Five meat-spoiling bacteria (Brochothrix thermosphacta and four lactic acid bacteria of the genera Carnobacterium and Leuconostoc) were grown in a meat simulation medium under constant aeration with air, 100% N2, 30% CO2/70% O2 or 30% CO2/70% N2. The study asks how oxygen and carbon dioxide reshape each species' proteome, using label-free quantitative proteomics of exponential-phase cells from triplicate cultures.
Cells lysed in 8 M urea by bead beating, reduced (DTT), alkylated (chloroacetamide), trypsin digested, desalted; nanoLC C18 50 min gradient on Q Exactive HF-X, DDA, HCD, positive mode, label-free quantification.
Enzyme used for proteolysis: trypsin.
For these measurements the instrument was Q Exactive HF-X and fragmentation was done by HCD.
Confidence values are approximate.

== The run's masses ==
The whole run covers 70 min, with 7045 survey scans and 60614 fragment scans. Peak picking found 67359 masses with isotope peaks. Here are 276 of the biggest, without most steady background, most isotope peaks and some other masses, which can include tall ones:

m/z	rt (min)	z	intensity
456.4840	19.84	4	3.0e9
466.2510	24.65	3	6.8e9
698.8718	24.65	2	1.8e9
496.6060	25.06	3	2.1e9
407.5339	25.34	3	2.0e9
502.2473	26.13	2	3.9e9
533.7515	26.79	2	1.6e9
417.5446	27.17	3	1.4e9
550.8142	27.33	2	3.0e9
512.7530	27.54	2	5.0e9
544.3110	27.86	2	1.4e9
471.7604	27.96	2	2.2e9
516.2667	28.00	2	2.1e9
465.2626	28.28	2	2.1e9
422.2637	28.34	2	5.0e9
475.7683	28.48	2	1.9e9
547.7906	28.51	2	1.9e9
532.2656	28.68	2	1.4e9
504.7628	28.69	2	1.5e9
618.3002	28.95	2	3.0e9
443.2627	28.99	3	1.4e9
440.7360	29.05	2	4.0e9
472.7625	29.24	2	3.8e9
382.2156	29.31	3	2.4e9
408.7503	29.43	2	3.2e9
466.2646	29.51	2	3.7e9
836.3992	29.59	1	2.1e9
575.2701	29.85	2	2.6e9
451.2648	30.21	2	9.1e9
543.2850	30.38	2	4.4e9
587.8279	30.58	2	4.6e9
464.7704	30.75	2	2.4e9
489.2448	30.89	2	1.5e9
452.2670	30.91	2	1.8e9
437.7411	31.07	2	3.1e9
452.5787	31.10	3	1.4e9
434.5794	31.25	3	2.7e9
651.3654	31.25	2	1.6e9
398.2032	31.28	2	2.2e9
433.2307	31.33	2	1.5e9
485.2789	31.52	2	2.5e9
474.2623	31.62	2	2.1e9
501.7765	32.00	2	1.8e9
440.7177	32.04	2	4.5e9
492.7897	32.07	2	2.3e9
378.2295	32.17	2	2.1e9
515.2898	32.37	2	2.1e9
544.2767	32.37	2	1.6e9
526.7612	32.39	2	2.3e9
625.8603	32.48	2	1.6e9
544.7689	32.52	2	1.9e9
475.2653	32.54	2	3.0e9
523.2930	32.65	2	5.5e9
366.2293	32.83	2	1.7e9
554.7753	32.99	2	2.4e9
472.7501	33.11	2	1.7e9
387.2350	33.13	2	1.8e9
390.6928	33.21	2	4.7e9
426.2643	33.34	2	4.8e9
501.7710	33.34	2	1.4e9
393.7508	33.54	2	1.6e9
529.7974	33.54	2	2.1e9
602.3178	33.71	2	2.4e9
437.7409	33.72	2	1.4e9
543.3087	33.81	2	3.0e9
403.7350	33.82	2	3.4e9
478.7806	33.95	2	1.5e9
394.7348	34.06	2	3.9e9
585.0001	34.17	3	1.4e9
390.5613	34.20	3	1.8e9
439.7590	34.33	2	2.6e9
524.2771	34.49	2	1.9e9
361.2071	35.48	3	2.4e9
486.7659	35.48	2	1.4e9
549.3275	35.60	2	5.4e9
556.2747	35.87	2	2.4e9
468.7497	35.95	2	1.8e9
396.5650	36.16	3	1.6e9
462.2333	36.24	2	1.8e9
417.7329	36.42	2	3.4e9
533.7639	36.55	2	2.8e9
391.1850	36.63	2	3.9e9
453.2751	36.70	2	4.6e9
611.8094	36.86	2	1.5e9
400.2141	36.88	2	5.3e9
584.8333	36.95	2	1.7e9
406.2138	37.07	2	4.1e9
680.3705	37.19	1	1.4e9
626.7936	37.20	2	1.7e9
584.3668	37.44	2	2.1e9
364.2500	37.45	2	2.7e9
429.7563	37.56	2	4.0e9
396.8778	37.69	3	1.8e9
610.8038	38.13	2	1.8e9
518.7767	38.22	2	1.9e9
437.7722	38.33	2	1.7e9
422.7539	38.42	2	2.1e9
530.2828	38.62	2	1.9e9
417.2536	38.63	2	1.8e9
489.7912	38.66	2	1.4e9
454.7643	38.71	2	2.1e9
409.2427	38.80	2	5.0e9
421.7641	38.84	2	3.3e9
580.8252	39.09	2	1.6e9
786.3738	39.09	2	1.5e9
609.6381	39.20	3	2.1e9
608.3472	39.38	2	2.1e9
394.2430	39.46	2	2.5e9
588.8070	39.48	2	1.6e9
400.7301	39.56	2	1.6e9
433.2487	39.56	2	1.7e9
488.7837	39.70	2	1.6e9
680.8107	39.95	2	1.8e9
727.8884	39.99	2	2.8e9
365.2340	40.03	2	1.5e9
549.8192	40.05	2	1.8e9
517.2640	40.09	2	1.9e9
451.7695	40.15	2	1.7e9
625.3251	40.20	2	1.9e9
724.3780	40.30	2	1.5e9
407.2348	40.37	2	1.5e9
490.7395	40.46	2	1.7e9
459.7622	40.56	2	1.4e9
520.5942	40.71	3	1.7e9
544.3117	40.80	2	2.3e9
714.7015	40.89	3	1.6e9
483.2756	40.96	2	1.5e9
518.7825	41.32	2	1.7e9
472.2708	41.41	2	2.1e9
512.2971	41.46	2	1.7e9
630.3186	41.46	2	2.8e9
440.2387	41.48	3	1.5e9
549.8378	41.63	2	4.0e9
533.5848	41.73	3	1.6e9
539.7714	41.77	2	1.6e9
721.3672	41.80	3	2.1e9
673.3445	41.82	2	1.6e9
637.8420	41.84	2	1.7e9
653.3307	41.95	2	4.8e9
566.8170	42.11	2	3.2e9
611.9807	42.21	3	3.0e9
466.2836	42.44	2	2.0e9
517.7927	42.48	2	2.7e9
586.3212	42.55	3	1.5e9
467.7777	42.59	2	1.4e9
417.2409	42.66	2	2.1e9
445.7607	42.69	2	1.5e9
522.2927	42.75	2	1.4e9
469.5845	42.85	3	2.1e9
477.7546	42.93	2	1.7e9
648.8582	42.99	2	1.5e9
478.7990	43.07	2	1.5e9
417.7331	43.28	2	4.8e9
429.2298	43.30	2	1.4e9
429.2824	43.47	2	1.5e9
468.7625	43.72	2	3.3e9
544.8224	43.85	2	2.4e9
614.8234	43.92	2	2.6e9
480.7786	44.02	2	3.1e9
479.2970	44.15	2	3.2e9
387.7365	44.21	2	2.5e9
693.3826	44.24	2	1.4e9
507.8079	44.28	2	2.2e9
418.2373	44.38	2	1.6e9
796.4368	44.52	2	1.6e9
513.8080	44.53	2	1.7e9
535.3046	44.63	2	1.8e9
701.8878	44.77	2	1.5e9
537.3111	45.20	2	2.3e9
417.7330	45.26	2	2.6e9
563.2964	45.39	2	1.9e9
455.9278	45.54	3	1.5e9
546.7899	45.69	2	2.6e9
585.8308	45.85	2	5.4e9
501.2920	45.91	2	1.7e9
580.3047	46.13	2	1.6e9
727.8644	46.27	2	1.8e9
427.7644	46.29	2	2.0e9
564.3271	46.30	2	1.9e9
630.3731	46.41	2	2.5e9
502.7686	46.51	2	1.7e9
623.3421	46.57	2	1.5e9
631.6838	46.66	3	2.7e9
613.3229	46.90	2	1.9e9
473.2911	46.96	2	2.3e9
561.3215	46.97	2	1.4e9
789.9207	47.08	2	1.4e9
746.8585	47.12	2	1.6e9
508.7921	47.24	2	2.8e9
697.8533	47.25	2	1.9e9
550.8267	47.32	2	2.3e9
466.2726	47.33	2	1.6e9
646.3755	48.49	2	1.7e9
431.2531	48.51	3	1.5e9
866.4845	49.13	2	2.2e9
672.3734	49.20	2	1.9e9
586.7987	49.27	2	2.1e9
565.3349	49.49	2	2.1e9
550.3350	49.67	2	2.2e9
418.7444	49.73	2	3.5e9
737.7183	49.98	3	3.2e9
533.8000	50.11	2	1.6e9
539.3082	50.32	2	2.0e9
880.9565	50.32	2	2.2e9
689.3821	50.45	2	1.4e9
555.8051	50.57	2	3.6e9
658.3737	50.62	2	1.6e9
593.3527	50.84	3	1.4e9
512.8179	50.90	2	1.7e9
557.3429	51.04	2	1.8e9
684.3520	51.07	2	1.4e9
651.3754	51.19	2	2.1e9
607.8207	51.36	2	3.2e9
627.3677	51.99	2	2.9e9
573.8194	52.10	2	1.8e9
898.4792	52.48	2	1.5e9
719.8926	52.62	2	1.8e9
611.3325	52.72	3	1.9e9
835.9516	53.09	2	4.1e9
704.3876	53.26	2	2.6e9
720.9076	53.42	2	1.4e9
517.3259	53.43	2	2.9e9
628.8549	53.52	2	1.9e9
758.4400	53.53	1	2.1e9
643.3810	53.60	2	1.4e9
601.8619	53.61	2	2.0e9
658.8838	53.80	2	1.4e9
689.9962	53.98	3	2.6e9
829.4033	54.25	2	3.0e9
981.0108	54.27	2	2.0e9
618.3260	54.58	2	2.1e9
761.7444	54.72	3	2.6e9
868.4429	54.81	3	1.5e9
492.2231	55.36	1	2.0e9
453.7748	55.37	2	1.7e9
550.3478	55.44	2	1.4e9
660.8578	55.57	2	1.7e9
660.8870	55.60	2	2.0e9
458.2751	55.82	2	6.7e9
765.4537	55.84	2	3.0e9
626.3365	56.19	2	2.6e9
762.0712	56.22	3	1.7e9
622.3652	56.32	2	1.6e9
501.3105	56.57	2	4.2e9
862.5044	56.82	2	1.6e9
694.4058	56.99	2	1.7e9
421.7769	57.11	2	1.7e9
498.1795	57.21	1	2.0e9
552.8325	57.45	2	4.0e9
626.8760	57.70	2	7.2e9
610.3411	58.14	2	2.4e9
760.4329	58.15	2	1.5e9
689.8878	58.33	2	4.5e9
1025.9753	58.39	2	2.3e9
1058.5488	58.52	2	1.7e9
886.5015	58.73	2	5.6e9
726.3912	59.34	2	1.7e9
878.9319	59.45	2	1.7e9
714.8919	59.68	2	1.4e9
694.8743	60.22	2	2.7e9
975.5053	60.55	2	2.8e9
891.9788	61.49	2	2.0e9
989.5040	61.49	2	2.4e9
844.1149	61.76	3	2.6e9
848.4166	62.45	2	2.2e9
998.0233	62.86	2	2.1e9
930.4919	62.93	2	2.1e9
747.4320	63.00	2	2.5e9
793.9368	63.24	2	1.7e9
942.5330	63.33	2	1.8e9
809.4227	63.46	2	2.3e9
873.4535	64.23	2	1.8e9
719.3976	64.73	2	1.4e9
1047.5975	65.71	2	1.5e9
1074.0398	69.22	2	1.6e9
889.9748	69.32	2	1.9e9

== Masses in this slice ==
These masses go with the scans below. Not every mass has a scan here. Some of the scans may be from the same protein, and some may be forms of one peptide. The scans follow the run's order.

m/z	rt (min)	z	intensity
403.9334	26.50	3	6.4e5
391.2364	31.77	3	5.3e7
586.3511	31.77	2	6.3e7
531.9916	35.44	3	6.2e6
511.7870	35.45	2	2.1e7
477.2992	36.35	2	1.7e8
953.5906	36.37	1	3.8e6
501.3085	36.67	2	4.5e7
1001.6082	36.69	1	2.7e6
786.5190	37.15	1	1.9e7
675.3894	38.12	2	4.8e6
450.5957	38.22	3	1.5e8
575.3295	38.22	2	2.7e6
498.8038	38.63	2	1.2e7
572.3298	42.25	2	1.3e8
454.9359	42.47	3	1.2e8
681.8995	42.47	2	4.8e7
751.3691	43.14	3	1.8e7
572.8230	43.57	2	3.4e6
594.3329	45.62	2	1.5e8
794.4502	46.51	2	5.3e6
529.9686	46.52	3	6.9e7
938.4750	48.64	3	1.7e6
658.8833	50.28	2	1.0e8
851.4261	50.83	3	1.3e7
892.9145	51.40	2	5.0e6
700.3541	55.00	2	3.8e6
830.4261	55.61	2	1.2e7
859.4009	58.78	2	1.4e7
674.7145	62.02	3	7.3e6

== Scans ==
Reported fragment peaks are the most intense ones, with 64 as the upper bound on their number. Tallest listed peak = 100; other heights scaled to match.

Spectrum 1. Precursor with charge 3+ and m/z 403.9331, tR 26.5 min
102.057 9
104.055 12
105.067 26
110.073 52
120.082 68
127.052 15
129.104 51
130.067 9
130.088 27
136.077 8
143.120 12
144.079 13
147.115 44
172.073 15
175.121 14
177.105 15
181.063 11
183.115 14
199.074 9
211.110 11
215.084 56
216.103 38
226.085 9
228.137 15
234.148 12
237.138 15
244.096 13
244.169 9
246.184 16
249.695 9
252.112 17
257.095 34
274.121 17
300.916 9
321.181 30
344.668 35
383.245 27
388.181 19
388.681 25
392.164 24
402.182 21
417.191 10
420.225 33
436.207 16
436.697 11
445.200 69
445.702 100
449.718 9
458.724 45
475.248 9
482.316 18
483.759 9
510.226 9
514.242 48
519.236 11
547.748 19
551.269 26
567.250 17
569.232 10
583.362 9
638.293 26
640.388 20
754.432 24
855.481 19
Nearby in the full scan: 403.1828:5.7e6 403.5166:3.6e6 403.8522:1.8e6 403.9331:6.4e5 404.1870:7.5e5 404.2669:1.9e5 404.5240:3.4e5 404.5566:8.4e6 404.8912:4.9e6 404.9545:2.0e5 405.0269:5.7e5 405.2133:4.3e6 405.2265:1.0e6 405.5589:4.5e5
Possible peptides:
1. KKGLVIQQAPK (prob. 85%)
Source protein: 23S rRNA (Guanosine(2251)-2'-O)-methyltransferase RlmB (rlmB, A0A9Q3SWG1)
Interpreted peaks:
129.10 → b(2)²⁺
130.09 → y(1)-NH3
147.12 → y(1)
244.17 → y(2)

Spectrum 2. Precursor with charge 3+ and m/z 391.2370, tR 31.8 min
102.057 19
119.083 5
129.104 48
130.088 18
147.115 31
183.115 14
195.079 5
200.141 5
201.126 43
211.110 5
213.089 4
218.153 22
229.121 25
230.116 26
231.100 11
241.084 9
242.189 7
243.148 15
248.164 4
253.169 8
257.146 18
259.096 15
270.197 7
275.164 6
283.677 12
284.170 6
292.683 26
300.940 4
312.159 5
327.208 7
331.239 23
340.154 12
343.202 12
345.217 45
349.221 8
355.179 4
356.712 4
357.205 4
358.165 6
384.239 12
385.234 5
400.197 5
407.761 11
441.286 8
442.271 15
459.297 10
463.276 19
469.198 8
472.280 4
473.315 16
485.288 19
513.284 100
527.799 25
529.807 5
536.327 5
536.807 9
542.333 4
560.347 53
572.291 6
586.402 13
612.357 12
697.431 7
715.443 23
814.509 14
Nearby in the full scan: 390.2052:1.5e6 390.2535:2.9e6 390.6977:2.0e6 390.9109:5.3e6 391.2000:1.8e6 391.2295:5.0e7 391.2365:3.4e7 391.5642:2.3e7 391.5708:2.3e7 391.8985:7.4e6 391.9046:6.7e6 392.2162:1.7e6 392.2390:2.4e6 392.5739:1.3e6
Possible peptides:
1. IRNEVTQLAK (prob. 99%)
Source protein: 23S rRNA (Guanosine(2251)-2'-O)-methyltransferase RlmB (rlmB, A0A9Q3SWG1)
Interpreted peaks:
102.06 → E immonium
129.10 → y(1)-H2O
130.09 → y(1)-NH3
147.12 → y(1)
200.14 → y(2)-H2O
201.13 → y(2)-NH3
218.15 → y(2)
230.12 → internal-TQ
253.17 → b(2)-NH3
257.15 → b(4)²⁺
270.20 → b(2)
331.24 → y(3)
343.20 → internal-TQL
357.21 → b(6)²⁺
384.24 → b(3)
385.23 → prec-H2O³⁺
400.20 → internal-RNE
441.29 → y(4)-H2O
442.27 → y(4)-NH3
459.30 → y(4)
485.29 → a(4)
513.28 → b(4)
529.81 → y(9)²⁺
542.33 → y(5)-H2O
560.35 → y(5)
612.36 → b(5)
Probably co-isolated: VEEVELKPTK, charge 3, m/z 391.23; its peaks: b(2) 229.12, y(2) 248.16, y(3) 345.22, b(3) 358.17, y(4) 473.32, y(5) 586.40, y(6) 715.44, y(7) 814.51

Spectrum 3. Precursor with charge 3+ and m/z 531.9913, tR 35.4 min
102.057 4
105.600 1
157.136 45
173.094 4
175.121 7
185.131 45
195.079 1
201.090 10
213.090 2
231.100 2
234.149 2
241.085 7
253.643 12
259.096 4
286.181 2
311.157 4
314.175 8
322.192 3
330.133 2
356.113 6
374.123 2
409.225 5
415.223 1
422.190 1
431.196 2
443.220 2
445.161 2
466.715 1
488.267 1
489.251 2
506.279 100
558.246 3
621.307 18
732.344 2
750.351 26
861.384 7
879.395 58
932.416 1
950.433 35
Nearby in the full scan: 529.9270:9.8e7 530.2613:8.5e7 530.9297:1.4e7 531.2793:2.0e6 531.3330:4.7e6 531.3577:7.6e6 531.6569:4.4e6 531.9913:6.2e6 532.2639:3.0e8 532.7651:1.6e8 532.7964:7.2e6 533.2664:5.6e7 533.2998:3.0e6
Possible peptides: not identified

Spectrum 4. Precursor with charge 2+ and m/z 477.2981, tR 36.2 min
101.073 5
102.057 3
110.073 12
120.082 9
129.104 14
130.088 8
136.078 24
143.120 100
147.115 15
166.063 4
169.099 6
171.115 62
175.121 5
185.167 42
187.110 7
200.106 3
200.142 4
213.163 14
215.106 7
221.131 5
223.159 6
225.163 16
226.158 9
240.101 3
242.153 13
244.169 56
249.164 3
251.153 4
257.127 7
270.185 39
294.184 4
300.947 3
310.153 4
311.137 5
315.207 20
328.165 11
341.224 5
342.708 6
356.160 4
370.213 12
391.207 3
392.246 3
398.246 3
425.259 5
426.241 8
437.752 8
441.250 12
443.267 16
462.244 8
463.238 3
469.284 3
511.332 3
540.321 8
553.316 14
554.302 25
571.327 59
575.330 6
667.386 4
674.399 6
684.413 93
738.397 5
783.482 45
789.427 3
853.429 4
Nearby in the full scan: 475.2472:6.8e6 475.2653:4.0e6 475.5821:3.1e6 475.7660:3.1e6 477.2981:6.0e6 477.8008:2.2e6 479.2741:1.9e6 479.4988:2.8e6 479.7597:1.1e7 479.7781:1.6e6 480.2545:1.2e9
Possible peptides:
1. GLVIQQAPK (prob. 99%)
Source protein: 23S rRNA (Guanosine(2251)-2'-O)-methyltransferase RlmB (rlmB, A0A9Q3SWG1)
Interpreted peaks:
101.07 → Q immonium
129.10 → y(1)-H2O
130.09 → y(1)-NH3
143.12 → a(2)
147.12 → y(1)
169.10 → internal-AP
171.12 → b(2)
185.17 → internal-LV-CO
200.11 → internal-QA
213.16 → internal-LV
226.16 → y(2)-H2O
242.15 → internal-IQ
244.17 → y(2)
257.13 → internal-QQ
270.19 → b(3)
315.21 → y(3)
328.17 → internal-QQA
341.22 → internal-VIQ
342.71 → y(6)²⁺
370.21 → internal-IQQ
392.25 → y(7)²⁺
425.26 → y(4)-H2O
426.24 → y(4)-NH3
441.25 → internal-IQQA
443.27 → y(4)
469.28 → internal-VIQQ
511.33 → b(5)
554.30 → y(5)-NH3
571.33 → y(5)
667.39 → y(6)-NH3
684.41 → y(6)
783.48 → y(7)

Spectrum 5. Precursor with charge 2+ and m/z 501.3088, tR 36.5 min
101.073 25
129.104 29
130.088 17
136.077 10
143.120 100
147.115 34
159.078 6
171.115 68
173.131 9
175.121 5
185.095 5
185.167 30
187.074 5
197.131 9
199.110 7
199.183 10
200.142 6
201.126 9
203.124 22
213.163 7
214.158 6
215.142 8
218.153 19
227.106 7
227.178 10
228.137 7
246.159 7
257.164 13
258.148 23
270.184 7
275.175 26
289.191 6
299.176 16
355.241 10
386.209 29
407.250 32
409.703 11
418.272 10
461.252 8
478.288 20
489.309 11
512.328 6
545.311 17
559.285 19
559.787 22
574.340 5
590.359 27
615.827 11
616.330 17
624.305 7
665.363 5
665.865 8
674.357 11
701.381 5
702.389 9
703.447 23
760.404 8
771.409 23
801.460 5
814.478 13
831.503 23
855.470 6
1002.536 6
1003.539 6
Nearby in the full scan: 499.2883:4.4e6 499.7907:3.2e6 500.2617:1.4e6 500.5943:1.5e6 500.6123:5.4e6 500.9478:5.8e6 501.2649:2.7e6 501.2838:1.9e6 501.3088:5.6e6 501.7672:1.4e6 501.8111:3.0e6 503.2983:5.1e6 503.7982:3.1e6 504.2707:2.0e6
Possible peptides:
1. AVQLTATVAK (prob. 99%)
Source protein: 23S rRNA (Guanosine(2251)-2'-O)-methyltransferase RlmB (rlmB, A0A9Q3SWG1)
Interpreted peaks:
101.07 → Q immonium
129.10 → y(1)-H2O
130.09 → y(1)-NH3
143.12 → a(2)
147.12 → y(1)
171.12 → b(2)
197.13 → internal-LT-H2O
200.14 → y(2)-H2O
201.13 → y(2)-NH3
215.14 → internal-LT
218.15 → y(2)
228.14 → internal-VQ
299.18 → b(3)
407.25 → y(8)-H2O²⁺
418.27 → y(4)
489.31 → y(5)
590.36 → y(6)
703.45 → y(7)
814.48 → y(8)-NH3
831.50 → y(8)

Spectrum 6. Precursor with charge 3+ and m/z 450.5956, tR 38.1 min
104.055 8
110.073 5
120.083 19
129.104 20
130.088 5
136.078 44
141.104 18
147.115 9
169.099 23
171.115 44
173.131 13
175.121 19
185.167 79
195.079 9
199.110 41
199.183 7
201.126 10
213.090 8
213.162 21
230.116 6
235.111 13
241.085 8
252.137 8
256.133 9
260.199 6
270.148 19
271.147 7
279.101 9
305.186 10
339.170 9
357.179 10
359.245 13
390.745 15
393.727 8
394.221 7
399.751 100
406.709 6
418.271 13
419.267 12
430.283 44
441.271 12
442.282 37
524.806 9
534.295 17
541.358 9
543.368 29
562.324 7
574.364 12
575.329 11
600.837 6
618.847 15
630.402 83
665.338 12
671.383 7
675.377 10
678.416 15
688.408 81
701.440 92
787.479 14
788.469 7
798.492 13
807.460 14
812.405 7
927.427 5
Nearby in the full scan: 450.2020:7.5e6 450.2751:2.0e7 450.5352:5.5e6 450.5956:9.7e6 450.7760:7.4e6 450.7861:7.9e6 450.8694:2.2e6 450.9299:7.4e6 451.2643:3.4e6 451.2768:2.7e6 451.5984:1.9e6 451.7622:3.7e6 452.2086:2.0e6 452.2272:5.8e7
Possible peptides:
1. ISTGAIEHVPVAR (prob. 90%)
Source protein: 23S rRNA (Guanosine(2251)-2'-O)-methyltransferase RlmB (rlmB, A0A9Q3SWG1)
Interpreted peaks:
110.07 → H immonium
173.13 → a(2)
175.12 → y(1)
201.13 → b(2)
442.28 → y(4)
524.81 → y(10)²⁺
541.36 → y(5)
575.33 → y(11)²⁺
618.85 → y(12)²⁺
678.42 → y(6)
807.46 → y(7)
Probably co-isolated: LVNGVLGTK, charge 2, m/z 450.79; its peaks: y(1) 147.12, b(2) 213.16, y(3) 305.19, y(4) 418.27, y(6) 574.36, y(7) 688.41, y(8) 787.48

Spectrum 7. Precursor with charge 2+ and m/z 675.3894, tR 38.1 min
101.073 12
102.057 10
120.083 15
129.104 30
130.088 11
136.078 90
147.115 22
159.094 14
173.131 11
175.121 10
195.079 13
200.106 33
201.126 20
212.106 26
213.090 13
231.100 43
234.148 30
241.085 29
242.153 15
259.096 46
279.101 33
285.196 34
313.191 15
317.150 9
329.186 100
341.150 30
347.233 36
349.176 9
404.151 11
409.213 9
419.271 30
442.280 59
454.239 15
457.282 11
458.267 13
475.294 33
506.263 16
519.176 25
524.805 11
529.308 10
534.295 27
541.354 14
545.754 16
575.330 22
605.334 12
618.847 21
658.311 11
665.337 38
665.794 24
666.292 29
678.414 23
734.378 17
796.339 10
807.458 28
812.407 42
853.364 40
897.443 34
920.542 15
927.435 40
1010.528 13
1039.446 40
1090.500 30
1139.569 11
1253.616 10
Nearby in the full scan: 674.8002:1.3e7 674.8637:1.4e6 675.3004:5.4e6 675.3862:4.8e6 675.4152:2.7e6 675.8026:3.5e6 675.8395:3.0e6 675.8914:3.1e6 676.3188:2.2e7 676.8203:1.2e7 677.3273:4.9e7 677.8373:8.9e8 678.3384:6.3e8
The same neutral mass as scan 6, in a different charge state and at about the same time. Shared peaks include scan 6's y(1), y(4), y(5), y(6), y(7), y(10)²⁺, y(11)²⁺ and y(12)²⁺.
Possible peptides:
1. ISTGAIEHVPVAR (prob. 90%)
Source protein: 23S rRNA (Guanosine(2251)-2'-O)-methyltransferase RlmB (rlmB, A0A9Q3SWG1)
Interpreted peaks:
102.06 → E immonium
173.13 → a(2)
175.12 → y(1)
201.13 → b(2)
442.28 → y(4)
524.81 → y(10)²⁺
541.35 → y(5)
575.33 → y(11)²⁺
618.85 → y(12)²⁺
678.41 → y(6)
807.46 → y(7)
920.54 → y(8)

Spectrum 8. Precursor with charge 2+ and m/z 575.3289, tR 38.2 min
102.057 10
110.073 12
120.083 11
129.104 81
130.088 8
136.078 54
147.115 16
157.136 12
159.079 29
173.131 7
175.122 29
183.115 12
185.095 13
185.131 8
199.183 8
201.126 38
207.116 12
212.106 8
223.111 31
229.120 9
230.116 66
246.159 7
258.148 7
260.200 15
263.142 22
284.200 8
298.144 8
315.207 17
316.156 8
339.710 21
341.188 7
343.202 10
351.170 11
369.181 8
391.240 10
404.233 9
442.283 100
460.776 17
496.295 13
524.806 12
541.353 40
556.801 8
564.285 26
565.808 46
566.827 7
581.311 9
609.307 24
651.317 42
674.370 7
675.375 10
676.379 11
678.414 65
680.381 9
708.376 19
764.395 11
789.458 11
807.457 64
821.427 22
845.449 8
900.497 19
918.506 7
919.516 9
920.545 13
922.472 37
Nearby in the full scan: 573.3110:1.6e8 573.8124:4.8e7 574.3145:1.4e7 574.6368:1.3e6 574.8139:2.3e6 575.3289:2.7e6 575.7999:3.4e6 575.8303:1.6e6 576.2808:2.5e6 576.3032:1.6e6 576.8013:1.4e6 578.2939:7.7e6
Against scan 7, the neutral mass is about 200.12 Da lighter. Shared peaks include that scan's y(1), y(4), y(5), y(6), y(7), y(8) and y(10)²⁺.
Possible peptides:
1. TGAIEHVPVAR (prob. 99%)
Source protein: 23S rRNA (Guanosine(2251)-2'-O)-methyltransferase RlmB (rlmB, A0A9Q3SWG1)
Interpreted peaks:
102.06 → E immonium
110.07 → H immonium
157.14 → internal-AI-CO
159.08 → b(2)
175.12 → y(1)
185.13 → internal-AI
212.11 → b(3)-H2O
230.12 → b(3)
246.16 → y(2)
315.21 → a(4)
339.71 → y(6)²⁺
343.20 → b(4)
404.23 → y(7)²⁺
442.28 → y(4)
460.78 → y(8)²⁺
496.30 → y(9)²⁺
524.81 → y(10)²⁺
541.35 → y(5)
581.31 → a(6)
609.31 → b(6)
678.41 → y(6)
680.38 → a(7)
708.38 → b(7)
807.46 → y(7)
920.55 → y(8)

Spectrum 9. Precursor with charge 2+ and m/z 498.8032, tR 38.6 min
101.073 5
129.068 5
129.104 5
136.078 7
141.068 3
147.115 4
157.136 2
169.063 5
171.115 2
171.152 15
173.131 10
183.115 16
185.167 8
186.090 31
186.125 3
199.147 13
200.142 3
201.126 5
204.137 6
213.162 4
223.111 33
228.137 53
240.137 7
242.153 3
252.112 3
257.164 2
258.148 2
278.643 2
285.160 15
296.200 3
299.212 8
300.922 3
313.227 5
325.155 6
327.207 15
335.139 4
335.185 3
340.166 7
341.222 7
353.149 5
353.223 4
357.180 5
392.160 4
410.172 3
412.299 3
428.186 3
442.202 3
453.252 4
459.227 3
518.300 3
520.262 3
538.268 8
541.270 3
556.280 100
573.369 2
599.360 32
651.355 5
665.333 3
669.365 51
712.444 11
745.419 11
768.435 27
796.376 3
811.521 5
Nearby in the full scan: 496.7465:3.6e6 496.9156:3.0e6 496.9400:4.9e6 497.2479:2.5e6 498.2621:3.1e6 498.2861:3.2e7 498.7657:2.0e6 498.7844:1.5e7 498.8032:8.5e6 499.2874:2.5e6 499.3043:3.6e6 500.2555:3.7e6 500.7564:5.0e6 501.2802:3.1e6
Possible peptides:
1. ANVLPNQLK (prob. 95%)
Source protein: Helix-turn-helix transcriptional regulator (KIJ12_05530, A0A9Q3SVN0)
Interpreted peaks:
101.07 → Q immonium
129.10 → y(1)-H2O
147.12 → y(1)
169.06 → b(2)-NH3
186.09 → b(2)
257.16 → a(3)
285.16 → b(3)
599.36 → y(5)
712.44 → y(6)
811.52 → y(7)

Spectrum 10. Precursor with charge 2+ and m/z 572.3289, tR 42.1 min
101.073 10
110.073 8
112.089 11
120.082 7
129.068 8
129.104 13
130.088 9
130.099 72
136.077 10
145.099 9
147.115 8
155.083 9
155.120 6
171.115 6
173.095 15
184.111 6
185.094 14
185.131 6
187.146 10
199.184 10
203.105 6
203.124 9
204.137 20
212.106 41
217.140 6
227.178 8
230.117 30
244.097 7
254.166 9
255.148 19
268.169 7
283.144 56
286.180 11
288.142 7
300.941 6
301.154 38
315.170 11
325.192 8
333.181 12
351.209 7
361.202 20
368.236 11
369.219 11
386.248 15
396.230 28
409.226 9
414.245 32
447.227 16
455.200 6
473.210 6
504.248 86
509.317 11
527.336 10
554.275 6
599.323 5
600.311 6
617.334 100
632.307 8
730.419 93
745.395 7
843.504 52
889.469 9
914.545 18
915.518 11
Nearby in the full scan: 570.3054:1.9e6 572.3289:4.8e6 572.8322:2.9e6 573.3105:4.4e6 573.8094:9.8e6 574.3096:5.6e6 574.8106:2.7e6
Possible peptides:
1. GATALIIGNEGK (prob. 99%)
Source protein: 23S rRNA (Guanosine(2251)-2'-O)-methyltransferase RlmB (rlmB, A0A9Q3SWG1)
Interpreted peaks:
101.07 → a(2)
129.07 → b(2)
129.10 → y(1)-H2O
130.09 → y(1)-NH3
145.10 → internal-AT-CO
147.12 → y(1)
155.08 → internal-AT-H2O
171.12 → internal-IG
173.10 → internal-AT
185.13 → internal-AL
199.18 → internal-LI-CO
204.14 → y(2)
212.11 → b(3)-H2O
227.18 → internal-LI
230.12 → b(3)
244.10 → internal-NE
268.17 → internal-TAL-H2O
283.14 → b(4)-H2O
286.18 → internal-TAL
301.15 → b(4)
315.17 → y(3)-H2O
333.18 → y(3)
396.23 → b(5)-H2O
447.23 → y(4)
504.25 → y(5)
509.32 → b(6)-H2O
599.32 → y(6)-H2O
600.31 → y(6)-NH3
617.33 → y(6)
730.42 → y(7)
843.50 → y(8)
914.55 → y(9)

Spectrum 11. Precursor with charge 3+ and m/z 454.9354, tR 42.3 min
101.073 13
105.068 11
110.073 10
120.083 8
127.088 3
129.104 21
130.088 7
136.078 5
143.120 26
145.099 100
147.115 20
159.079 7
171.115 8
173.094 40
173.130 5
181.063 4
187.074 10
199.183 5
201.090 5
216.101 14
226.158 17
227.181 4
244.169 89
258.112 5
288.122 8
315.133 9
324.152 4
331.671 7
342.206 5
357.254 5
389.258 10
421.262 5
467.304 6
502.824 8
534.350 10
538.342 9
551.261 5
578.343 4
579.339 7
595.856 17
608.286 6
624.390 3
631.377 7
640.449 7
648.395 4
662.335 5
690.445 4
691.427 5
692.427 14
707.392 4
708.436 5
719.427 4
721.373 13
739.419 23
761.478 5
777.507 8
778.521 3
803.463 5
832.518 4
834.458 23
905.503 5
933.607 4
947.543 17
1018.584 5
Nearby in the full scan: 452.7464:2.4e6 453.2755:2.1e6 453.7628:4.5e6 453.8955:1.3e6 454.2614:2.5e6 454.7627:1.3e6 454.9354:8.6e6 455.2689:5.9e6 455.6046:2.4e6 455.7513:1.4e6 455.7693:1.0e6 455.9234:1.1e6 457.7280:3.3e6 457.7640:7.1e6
Possible peptides:
1. TADAAGVHGIIIPK (prob. 99%)
Source protein: 23S rRNA (Guanosine(2251)-2'-O)-methyltransferase RlmB (rlmB, A0A9Q3SWG1)
Interpreted peaks:
110.07 → H immonium
129.10 → y(1)-H2O
130.09 → y(1)-NH3
143.12 → internal-GI-CO
145.10 → a(2)
147.12 → y(1)
159.08 → internal-AD-CO
171.12 → internal-GI
173.09 → b(2)
187.07 → internal-AD
199.18 → internal-II-CO
226.16 → y(2)-H2O
227.18 → internal-II
244.17 → y(2)
258.11 → internal-ADA
288.12 → b(3)
315.13 → internal-DAAG
357.25 → y(3)
389.26 → y(7)²⁺
421.26 → internal-HGII
467.30 → y(9)²⁺
502.82 → y(10)²⁺
538.34 → y(11)²⁺
595.86 → y(12)²⁺
631.38 → y(13)²⁺
640.45 → y(6)
777.51 → y(7)
933.61 → y(9)

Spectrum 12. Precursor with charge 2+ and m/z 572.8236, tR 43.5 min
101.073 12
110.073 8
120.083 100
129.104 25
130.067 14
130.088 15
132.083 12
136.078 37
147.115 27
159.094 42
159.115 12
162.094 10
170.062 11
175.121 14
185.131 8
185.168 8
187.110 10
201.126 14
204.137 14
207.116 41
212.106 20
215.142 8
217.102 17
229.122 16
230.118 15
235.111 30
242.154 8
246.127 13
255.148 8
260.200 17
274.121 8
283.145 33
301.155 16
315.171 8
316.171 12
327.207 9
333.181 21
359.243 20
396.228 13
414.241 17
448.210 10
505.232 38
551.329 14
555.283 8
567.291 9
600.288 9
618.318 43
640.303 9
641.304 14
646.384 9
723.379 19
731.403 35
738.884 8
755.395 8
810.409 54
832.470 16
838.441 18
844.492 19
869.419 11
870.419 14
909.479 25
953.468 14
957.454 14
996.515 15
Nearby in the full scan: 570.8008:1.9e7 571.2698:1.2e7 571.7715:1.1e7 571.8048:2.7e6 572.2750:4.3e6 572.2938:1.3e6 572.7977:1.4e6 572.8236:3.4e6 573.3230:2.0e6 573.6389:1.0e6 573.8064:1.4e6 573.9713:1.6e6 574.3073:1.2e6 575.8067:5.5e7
Relative to scan 10, this peptide measures about 0.99 Da heavier. The peaks in common include scan 10's b(3), b(4), y(1), y(2) and y(3). Moved by the same mass: scan 10's y(4) to 448.21, y(5) to 505.23, y(6) to 618.32, y(7) to 731.40, y(8) to 844.49.
Possible peptides:
1. GATALIIGN[Deamidated]EGK (prob. 99%)
Source protein: 23S rRNA (Guanosine(2251)-2'-O)-methyltransferase RlmB (rlmB, A0A9Q3SWG1)
Interpreted peaks:
101.07 → a(2)
129.10 → y(1)-H2O
130.09 → y(1)-NH3
147.12 → y(1)
187.11 → y(2)-NH3
204.14 → y(2)
212.11 → b(3)-H2O
230.12 → b(3)
283.15 → b(4)-H2O
301.16 → b(4)
315.17 → y(3)-H2O
333.18 → y(3)
396.23 → b(5)-H2O
414.24 → b(5)
448.21 → y(4)
505.23 → y(5)
618.32 → y(6)
731.40 → y(7)
844.49 → y(8)

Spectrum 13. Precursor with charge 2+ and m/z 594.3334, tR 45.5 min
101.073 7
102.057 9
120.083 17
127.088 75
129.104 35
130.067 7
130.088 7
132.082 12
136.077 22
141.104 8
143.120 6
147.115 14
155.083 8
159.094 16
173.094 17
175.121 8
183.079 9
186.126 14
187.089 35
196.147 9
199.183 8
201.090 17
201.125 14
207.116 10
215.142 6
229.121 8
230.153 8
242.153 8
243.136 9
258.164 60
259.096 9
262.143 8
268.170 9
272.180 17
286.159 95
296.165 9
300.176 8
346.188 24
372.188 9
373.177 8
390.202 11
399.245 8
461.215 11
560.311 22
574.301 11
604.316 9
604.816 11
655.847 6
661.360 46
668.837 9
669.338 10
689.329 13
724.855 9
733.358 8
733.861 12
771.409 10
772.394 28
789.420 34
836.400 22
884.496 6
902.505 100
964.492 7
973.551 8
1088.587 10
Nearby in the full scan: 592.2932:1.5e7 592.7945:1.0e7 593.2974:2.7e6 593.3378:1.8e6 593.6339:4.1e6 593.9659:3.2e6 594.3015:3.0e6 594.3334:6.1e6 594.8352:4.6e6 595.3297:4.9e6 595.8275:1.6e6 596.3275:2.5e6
Possible peptides:
1. VWLQTGLQDK (prob. 99%)
Source protein: 23S rRNA (Guanosine(2251)-2'-O)-methyltransferase RlmB (rlmB, A0A9Q3SWG1)
Interpreted peaks:
101.07 → Q immonium
129.10 → y(1)-H2O
130.09 → y(1)-NH3
147.12 → y(1)
159.09 → W immonium
242.15 → internal-LQ
258.16 → a(2)
262.14 → y(2)
272.18 → internal-WL-CO
286.16 → b(2)
300.18 → internal-WL
372.19 → y(3)-H2O
373.18 → y(3)-NH3
390.20 → y(3)
399.25 → b(3)
560.31 → y(5)
661.36 → y(6)
771.41 → y(7)-H2O
772.39 → y(7)-NH3
789.42 → y(7)
884.50 → y(8)-H2O
902.51 → y(8)
1088.59 → y(9)
Probably co-isolated: EAIEEAATKFDIDGNR, charge 3, m/z 593.63; its peaks: y(1) 175.12, b(2) 201.09, y(3) 346.19, y(4) 461.22, y(5) 574.30, y(6) 689.33, y(7) 836.40, y(8) 964.49

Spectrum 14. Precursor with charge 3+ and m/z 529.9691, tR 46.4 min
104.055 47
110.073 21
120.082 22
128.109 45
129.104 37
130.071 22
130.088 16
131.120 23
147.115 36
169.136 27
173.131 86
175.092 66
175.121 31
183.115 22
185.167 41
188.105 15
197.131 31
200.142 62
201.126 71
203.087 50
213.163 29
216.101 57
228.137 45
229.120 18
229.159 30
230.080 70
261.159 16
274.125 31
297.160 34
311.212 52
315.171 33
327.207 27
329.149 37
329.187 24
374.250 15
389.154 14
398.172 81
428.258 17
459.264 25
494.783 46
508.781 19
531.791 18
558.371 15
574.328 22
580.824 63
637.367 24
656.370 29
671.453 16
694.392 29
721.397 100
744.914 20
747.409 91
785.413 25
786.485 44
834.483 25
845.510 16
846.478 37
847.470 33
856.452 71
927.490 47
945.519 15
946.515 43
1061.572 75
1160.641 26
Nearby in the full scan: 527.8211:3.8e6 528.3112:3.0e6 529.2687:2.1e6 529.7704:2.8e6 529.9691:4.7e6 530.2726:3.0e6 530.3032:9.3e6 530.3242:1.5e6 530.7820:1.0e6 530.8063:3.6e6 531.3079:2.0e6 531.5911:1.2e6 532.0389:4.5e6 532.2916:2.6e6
Possible peptides:
1. VTNLVNTVSELKDR (prob. 99%)
Source protein: 23S rRNA (Guanosine(2251)-2'-O)-methyltransferase RlmB (rlmB, A0A9Q3SWG1)
Interpreted peaks:
173.13 → a(2)
175.12 → y(1)
183.12 → b(2)-H2O
201.13 → b(2)
297.16 → b(3)-H2O
315.17 → b(3)
327.21 → internal-NLV
329.19 → internal-TNL
428.26 → b(4)
580.82 → y(10)²⁺
637.37 → y(11)²⁺
694.39 → y(12)²⁺
744.91 → y(13)²⁺
747.41 → y(6)
846.48 → y(7)
1061.57 → y(9)
1160.64 → y(10)

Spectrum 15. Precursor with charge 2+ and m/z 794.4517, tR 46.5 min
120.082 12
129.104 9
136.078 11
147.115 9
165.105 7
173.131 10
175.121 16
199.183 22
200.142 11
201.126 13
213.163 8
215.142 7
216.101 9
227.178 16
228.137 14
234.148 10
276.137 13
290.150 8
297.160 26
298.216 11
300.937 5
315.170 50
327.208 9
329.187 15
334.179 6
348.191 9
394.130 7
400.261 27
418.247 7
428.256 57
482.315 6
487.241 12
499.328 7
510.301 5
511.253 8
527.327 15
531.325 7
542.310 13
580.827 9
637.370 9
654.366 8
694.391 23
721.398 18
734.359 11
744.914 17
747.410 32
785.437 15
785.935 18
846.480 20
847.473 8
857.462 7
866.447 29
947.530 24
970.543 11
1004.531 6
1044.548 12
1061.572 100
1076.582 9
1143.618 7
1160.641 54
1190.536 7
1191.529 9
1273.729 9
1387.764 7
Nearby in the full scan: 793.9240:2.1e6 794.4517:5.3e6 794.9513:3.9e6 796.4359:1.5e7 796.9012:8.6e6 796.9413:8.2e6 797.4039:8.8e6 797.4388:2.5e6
Same neutral mass as scan 14, in a different charge state and at about the same time. Shared peaks include that scan's y(6), y(7), y(9), y(10), y(10)²⁺, y(11)²⁺, y(12)²⁺ and y(13)²⁺.
Possible peptides:
1. VTNLVNTVSELKDR (prob. 99%)
Source protein: 23S rRNA (Guanosine(2251)-2'-O)-methyltransferase RlmB (rlmB, A0A9Q3SWG1)
Interpreted peaks:
173.13 → a(2)
175.12 → y(1)
200.14 → internal-NL-CO
201.13 → b(2)
213.16 → internal-LV
216.10 → internal-TN
228.14 → internal-NL
290.15 → y(2)
297.16 → b(3)-H2O
315.17 → b(3)
327.21 → internal-NLV
329.19 → internal-TNL
400.26 → a(4)
418.25 → y(3)
428.26 → b(4)
499.33 → a(5)
510.30 → b(5)-NH3
527.33 → b(5)
580.83 → y(10)²⁺
637.37 → y(11)²⁺
694.39 → y(12)²⁺
744.91 → y(13)²⁺
747.41 → y(6)
785.44 → prec-H2O²⁺
785.94 → prec-NH3²⁺
846.48 → y(7)
947.53 → y(8)
1044.55 → y(9)-NH3
1061.57 → y(9)
1143.62 → y(10)-NH3
1160.64 → y(10)
1273.73 → y(11)
1387.76 → y(12)

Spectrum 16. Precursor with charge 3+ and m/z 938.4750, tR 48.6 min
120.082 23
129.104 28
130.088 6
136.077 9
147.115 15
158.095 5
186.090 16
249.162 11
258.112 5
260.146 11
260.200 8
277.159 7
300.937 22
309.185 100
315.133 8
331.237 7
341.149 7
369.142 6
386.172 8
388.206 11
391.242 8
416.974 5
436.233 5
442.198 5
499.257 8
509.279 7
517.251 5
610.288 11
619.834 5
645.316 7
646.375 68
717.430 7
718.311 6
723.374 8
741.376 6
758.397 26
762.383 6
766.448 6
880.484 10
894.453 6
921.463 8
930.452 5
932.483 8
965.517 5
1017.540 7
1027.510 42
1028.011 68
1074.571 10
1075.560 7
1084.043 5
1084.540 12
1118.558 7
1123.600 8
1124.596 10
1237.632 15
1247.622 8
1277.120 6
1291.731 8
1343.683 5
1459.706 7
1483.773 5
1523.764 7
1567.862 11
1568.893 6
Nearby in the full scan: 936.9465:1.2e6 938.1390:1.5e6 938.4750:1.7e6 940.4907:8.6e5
Possible peptides:
1. MKQEQIPDQTEFVYGHYASVEALK as its M+2 isotope (prob. 98%)
Source protein: 23S rRNA (Guanosine(2251)-2'-O)-methyltransferase RlmB (rlmB, A0A9Q3SWG1)
Interpreted peaks:
120.08 → F immonium
129.10 → y(1)-H2O
130.09 → y(1)-NH3
136.08 → Y immonium
147.12 → y(1)
186.09 → b(3)-NH3²⁺
260.15 → b(2)
260.20 → y(2)
331.24 → y(3)
341.15 → internal-PDQ
386.17 → internal-QEQ
388.21 → b(3)
442.20 → internal-PDQT
499.26 → internal-QEQI
509.28 → y(9)²⁺
517.25 → b(4)
645.32 → b(5)
646.38 → y(6)
717.43 → y(7)
718.31 → internal-PDQTEF
741.38 → b(6)-NH3
758.40 → b(6)
880.48 → y(8)
921.46 → y(16)²⁺
1017.54 → y(9)
1027.51 → y(18)²⁺
1028.01 → y(18)²⁺+i
1074.57 → y(10)
1084.04 → y(19)²⁺
1084.54 → y(19)²⁺+i
1237.63 → y(11)
1483.77 → y(13)

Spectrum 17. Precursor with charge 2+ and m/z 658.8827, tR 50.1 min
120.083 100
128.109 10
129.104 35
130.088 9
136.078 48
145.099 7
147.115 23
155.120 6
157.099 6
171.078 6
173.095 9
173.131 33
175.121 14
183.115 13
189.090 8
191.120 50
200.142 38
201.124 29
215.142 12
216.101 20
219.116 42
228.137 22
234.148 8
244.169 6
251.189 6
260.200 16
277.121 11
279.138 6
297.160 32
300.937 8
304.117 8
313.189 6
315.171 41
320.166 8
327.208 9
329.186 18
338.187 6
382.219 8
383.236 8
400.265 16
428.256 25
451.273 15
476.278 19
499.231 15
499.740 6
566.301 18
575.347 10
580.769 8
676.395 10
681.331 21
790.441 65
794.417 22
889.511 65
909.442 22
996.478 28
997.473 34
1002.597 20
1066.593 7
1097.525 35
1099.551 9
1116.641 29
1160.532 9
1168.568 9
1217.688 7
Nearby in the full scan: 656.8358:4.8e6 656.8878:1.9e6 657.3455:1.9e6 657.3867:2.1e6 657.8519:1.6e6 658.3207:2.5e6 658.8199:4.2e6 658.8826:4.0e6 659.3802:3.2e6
Compared with scan 14, the neutral mass is about 271.13 Da lighter. The peaks in common include that scan's b(2), b(3) and b(4). Shifted by that mass: scan 14's y(6) to 476.28 (y(4) here), y(7) to 575.35 (y(5) here), y(9) to 790.44 (y(7) here), y(10) to 889.51 (y(8) here).
Possible peptides:
1. VTNLVNTVSELK (prob. 99%)
Source protein: 23S rRNA (Guanosine(2251)-2'-O)-methyltransferase RlmB (rlmB, A0A9Q3SWG1)
Interpreted peaks:
129.10 → y(1)-H2O
130.09 → y(1)-NH3
147.12 → y(1)
173.13 → a(2)
183.12 → b(2)-H2O
201.12 → b(2)
260.20 → y(2)
297.16 → b(3)-H2O
315.17 → b(3)
327.21 → internal-NLV
329.19 → internal-TNL
428.26 → b(4)
476.28 → y(4)
575.35 → y(5)
676.40 → y(6)
790.44 → y(7)
889.51 → y(8)
1002.60 → y(9)
1116.64 → y(10)
1217.69 → y(11)

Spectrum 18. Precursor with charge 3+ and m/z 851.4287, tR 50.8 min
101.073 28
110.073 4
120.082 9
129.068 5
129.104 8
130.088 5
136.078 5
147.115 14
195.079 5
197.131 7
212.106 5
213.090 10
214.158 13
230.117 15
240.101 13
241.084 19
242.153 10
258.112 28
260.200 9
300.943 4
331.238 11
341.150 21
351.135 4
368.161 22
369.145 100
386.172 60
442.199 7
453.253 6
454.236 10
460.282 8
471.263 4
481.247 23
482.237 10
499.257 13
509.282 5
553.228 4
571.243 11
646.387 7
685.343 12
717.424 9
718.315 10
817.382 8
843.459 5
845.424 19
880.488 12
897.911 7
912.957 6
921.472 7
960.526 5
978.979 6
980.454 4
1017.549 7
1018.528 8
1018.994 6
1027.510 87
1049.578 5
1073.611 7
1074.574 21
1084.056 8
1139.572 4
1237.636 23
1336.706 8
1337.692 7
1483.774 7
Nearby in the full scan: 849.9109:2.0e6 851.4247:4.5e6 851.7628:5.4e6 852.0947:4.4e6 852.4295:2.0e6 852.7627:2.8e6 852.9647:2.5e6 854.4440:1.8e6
Possible peptides:
1. QEQIPDQTEFVYGHYASVEALK (prob. 99%)
Source protein: 23S rRNA (Guanosine(2251)-2'-O)-methyltransferase RlmB (rlmB, A0A9Q3SWG1)
Interpreted peaks:
101.07 → a(1)
110.07 → H immonium
120.08 → F immonium
129.10 → y(1)-H2O
130.09 → y(1)-NH3
136.08 → Y immonium
147.12 → y(1)
213.09 → internal-PD
214.16 → internal-QI-CO
230.12 → a(2)
240.10 → b(2)-H2O
241.08 → b(2)-NH3
242.15 → internal-QI
258.11 → b(2)
260.20 → y(2)
331.24 → y(3)
341.15 → internal-PDQ
368.16 → b(3)-H2O
369.15 → b(3)-NH3
386.17 → b(3)
442.20 → internal-PDQT
454.24 → internal-QIPD
460.28 → y(4)
471.26 → a(4)
481.25 → b(4)-H2O
499.26 → b(4)
509.28 → y(9)²⁺
571.24 → internal-PDQTE
646.39 → y(6)
717.42 → y(7)
718.32 → internal-PDQTEF
845.42 → prec-H2O³⁺
880.49 → y(8)
912.96 → y(16)-NH3²⁺
921.47 → y(16)²⁺
978.98 → y(17)²⁺
1017.55 → y(9)
1018.99 → y(18)-NH3²⁺
1027.51 → y(18)²⁺
1074.57 → y(10)
1084.06 → y(19)²⁺
1139.57 → y(20)-NH3²⁺
1237.64 → y(11)
1336.71 → y(12)
1483.77 → y(13)

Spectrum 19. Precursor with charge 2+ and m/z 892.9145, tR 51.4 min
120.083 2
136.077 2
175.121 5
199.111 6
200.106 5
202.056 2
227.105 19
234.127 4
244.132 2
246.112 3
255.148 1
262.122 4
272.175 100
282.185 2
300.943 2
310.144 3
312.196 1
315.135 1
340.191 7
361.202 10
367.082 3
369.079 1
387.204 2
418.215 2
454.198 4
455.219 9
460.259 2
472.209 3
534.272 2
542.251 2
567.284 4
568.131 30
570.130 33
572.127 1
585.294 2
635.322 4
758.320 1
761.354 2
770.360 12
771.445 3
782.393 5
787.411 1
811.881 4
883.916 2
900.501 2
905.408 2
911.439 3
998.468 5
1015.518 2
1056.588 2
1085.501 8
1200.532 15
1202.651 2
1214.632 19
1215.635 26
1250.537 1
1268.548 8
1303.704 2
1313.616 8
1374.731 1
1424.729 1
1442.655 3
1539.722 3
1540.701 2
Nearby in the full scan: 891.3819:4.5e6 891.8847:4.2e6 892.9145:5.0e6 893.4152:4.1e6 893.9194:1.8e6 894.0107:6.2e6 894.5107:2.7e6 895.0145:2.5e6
Possible peptides:
1. SGTPEIDSSEFTFDPR (prob. 99%)
Source protein: Helix-turn-helix transcriptional regulator (KIJ12_05530, A0A9Q3SVN0)
Interpreted peaks:
120.08 → F immonium
175.12 → y(1)
199.11 → internal-TP
227.11 → internal-PE
246.11 → b(3)
255.15 → y(2)-NH3
272.18 → y(2)
340.19 → internal-PEI
387.20 → y(3)
454.20 → b(5)-H2O
455.22 → internal-PEID
472.21 → b(5)
534.27 → y(4)
542.25 → internal-PEIDS
567.28 → b(6)-H2O
585.29 → b(6)
635.32 → y(5)
761.35 → y(13)-H2O²⁺
770.36 → y(13)²⁺
782.39 → y(6)
811.88 → y(14)-H2O²⁺
911.44 → y(7)
998.47 → y(8)
1085.50 → y(9)
1200.53 → y(10)
1313.62 → y(11)
1442.66 → y(12)
1539.72 → y(13)

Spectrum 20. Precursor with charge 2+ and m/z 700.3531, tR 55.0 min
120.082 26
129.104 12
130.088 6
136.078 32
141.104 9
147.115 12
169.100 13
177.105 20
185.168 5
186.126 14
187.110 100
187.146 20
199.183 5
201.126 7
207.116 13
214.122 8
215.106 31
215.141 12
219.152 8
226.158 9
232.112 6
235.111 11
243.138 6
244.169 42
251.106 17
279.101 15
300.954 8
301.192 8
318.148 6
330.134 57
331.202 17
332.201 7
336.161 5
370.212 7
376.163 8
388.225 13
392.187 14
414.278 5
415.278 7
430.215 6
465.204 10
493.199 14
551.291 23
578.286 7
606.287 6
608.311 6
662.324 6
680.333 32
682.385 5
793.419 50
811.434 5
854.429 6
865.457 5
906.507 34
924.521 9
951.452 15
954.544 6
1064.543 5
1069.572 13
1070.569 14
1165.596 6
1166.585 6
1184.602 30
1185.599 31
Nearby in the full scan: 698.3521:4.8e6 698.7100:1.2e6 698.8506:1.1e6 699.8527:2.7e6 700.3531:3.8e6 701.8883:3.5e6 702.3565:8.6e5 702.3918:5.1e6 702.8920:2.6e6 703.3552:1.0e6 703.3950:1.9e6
Possible peptides:
1. YATIDDLFENAK (prob. 85%)
Source protein: 23S rRNA (Guanosine(2251)-2'-O)-methyltransferase RlmB (rlmB, A0A9Q3SWG1)
Interpreted peaks:
120.08 → F immonium
129.10 → y(1)-H2O
130.09 → y(1)-NH3
136.08 → Y immonium
147.12 → y(1)
201.13 → y(2)-NH3
207.12 → a(2)
235.11 → b(2)
318.15 → b(3)-H2O
332.20 → y(3)
336.16 → b(3)
608.31 → y(5)
951.45 → y(8)
1064.54 → y(9)
1165.60 → y(10)

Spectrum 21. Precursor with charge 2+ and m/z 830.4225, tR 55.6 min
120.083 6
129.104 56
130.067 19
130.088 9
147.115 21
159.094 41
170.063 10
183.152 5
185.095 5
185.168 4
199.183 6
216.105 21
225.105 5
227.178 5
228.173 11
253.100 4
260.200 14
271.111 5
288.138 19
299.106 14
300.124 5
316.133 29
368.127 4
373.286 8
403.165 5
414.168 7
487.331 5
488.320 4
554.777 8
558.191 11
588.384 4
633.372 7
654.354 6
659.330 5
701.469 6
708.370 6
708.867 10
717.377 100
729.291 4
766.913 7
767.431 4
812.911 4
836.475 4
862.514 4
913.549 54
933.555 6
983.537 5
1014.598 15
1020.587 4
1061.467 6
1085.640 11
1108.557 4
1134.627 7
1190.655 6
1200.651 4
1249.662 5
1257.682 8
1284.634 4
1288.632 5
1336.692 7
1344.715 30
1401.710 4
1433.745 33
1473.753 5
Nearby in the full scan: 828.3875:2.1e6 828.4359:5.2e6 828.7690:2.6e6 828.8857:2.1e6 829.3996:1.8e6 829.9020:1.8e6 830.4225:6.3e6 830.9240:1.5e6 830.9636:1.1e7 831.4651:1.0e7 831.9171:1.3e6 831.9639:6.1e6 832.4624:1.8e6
Possible peptides:
1. WESGDATPDLTNLIK (prob. 99%)
Source protein: Helix-turn-helix transcriptional regulator (KIJ12_05530, A0A9Q3SVN0)
Interpreted peaks:
129.10 → y(1)-H2O
130.09 → y(1)-NH3
147.12 → y(1)
159.09 → W immonium
260.20 → y(2)
288.14 → a(2)
316.13 → b(2)
373.29 → y(3)
403.17 → b(3)
487.33 → y(4)
588.38 → y(5)
654.35 → internal-PDLTNL
701.47 → y(6)
729.29 → b(7)-H2O
913.55 → y(8)
1014.60 → y(9)
1085.64 → y(10)
1200.65 → y(11)
1257.68 → y(12)
1344.72 → y(13)
1473.75 → y(14)
Probably co-isolated: KVPSDNSANLFDLIK, charge 2, m/z 830.96; its peaks: b(2) 228.17, y(7) 862.51, y(8) 933.56, y(9) 1020.59, y(10) 1134.63, y(11) 1249.66, b(12) 1288.63, y(12) 1336.69, b(13) 1401.71, y(13) 1433.75

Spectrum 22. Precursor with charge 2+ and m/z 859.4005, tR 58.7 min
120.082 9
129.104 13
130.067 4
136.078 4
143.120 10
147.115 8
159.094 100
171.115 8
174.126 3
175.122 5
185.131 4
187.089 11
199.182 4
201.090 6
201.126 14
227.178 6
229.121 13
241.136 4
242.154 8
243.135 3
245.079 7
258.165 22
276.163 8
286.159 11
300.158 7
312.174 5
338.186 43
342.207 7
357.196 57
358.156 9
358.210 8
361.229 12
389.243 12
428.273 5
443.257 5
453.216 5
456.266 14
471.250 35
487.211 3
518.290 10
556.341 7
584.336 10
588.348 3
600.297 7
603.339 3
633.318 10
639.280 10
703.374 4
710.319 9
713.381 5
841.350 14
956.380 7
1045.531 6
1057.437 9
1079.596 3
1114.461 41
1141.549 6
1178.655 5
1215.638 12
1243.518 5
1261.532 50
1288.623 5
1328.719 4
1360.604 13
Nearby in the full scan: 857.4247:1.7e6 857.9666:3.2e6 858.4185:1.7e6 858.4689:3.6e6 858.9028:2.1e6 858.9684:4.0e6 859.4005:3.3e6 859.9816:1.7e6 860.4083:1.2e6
Possible peptides:
1. GIWVFGTDMAGEDYR as its M+1 isotope (prob. 99%)
Source protein: 23S rRNA (Guanosine(2251)-2'-O)-methyltransferase RlmB (rlmB, A0A9Q3SWG1)
Interpreted peaks:
120.08 → F immonium
136.08 → Y immonium
143.12 → a(2)
159.09 → W immonium
171.12 → b(2)
175.12 → y(1)
245.08 → internal-ED
258.17 → internal-WV-CO
286.16 → internal-WV
338.19 → y(2)
357.20 → b(3)
428.27 → a(4)
453.22 → y(3)
456.27 → b(4)
603.34 → b(5)
639.28 → y(5)
710.32 → y(6)
956.38 → y(8)
1057.44 → y(9)
1114.46 → y(10)
1243.52 → y(11)-H2O
1261.53 → y(11)
1360.60 → y(12)

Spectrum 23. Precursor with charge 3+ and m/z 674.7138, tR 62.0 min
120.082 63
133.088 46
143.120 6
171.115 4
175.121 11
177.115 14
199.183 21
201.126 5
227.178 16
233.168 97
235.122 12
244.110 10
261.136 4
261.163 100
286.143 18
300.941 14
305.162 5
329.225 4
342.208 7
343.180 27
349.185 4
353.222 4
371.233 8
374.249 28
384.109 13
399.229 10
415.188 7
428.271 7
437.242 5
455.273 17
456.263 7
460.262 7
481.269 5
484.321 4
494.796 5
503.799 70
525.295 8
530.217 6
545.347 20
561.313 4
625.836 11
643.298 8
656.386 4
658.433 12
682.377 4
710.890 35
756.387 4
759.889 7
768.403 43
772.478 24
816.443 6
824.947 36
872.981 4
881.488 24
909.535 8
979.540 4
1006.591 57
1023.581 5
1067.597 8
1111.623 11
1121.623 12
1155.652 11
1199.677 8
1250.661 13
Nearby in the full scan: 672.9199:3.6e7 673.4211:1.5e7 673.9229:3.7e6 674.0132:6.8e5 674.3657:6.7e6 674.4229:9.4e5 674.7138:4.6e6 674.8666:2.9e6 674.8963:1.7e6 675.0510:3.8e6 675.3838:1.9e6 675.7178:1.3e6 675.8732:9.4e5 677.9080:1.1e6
Possible peptides:
1. FLILDGIEDPHNLGSILR (prob. 99%)
Source protein: 23S rRNA (Guanosine(2251)-2'-O)-methyltransferase RlmB (rlmB, A0A9Q3SWG1)
Interpreted peaks:
120.08 → F immonium
143.12 → internal-GI-CO
171.12 → internal-GI
175.12 → y(1)
199.18 → internal-LI-CO
201.13 → internal-SI
227.18 → internal-LI
233.17 → a(2)
235.12 → internal-PH
261.16 → b(2)
286.14 → internal-LDG
342.21 → internal-ILD
371.23 → internal-LGSI
374.25 → b(3)
399.23 → internal-ILDG
415.19 → internal-DGIE
455.27 → y(8)²⁺
494.80 → y(9)-H2O²⁺
503.80 → y(9)²⁺
545.35 → y(5)
561.31 → y(10)²⁺
625.84 → b(11)²⁺
658.43 → y(6)
682.38 → y(12)²⁺
710.89 → y(13)²⁺
759.89 → y(14)-NH3²⁺
768.40 → y(14)²⁺
772.48 → y(7)
824.95 → y(15)²⁺
872.98 → y(16)-NH3²⁺
881.49 → y(16)²⁺
909.54 → y(8)
1006.59 → y(9)
1121.62 → y(10)
1250.66 → b(11)

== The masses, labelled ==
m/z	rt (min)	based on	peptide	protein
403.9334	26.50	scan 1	KKGLVIQQAPK	rlmB
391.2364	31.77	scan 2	IRNEVTQLAK	rlmB
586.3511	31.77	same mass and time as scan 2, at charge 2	IRNEVTQLAK	rlmB
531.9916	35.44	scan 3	unassigned	-
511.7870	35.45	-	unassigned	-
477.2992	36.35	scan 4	GLVIQQAPK	rlmB
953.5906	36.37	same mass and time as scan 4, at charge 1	GLVIQQAPK	rlmB
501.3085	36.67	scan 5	AVQLTATVAK	rlmB
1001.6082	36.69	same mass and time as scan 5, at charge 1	AVQLTATVAK	rlmB
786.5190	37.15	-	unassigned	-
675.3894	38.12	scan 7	ISTGAIEHVPVAR	rlmB
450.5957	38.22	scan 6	ISTGAIEHVPVAR	rlmB
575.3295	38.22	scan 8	TGAIEHVPVAR	rlmB
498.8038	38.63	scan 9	ANVLPNQLK	Helix-turn-helix transcriptional regulator (A0A9Q3SVN0)
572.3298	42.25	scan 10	GATALIIGNEGK	rlmB
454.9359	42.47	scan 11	TADAAGVHGIIIPK	rlmB
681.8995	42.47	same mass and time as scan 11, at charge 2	TADAAGVHGIIIPK	rlmB
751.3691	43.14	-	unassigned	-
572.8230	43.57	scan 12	GATALIIGN[Deamidated]EGK	rlmB
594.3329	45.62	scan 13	VWLQTGLQDK	rlmB
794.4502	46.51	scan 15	VTNLVNTVSELKDR	rlmB
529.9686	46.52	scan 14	VTNLVNTVSELKDR	rlmB
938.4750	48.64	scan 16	MKQEQIPDQTEFVYGHYASVEALK as its M+2 isotope	rlmB
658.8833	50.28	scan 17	VTNLVNTVSELK	rlmB
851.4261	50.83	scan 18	QEQIPDQTEFVYGHYASVEALK	rlmB
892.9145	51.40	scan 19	SGTPEIDSSEFTFDPR	Helix-turn-helix transcriptional regulator (A0A9Q3SVN0)
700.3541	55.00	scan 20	YATIDDLFENAK	rlmB
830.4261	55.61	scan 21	WESGDATPDLTNLIK	Helix-turn-helix transcriptional regulator (A0A9Q3SVN0)
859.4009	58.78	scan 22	GIWVFGTDMAGEDYR as its M+1 isotope	rlmB
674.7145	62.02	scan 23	FLILDGIEDPHNLGSILR	rlmB

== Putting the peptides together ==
- Scans 1, 2, 4, 5, 6, 7, 8, 10, 11, 12, 13, 14, 15, 16, 17, 18, 20, 22 and 23: 16 peptides of 23S rRNA (Guanosine(2251)-2'-O)-methyltransferase RlmB (rlmB, A0A9Q3SWG1). These scans cover residues 1-24, 32-62, 86-97, 105-136, 139-190 and 196-207 of its 252 residues.
- Scans 9, 19 and 21: 3 peptides of Helix-turn-helix transcriptional regulator (KIJ12_05530, A0A9Q3SVN0). These scans cover residues 7-15, 42-56 and 79-94 of its 137 residues.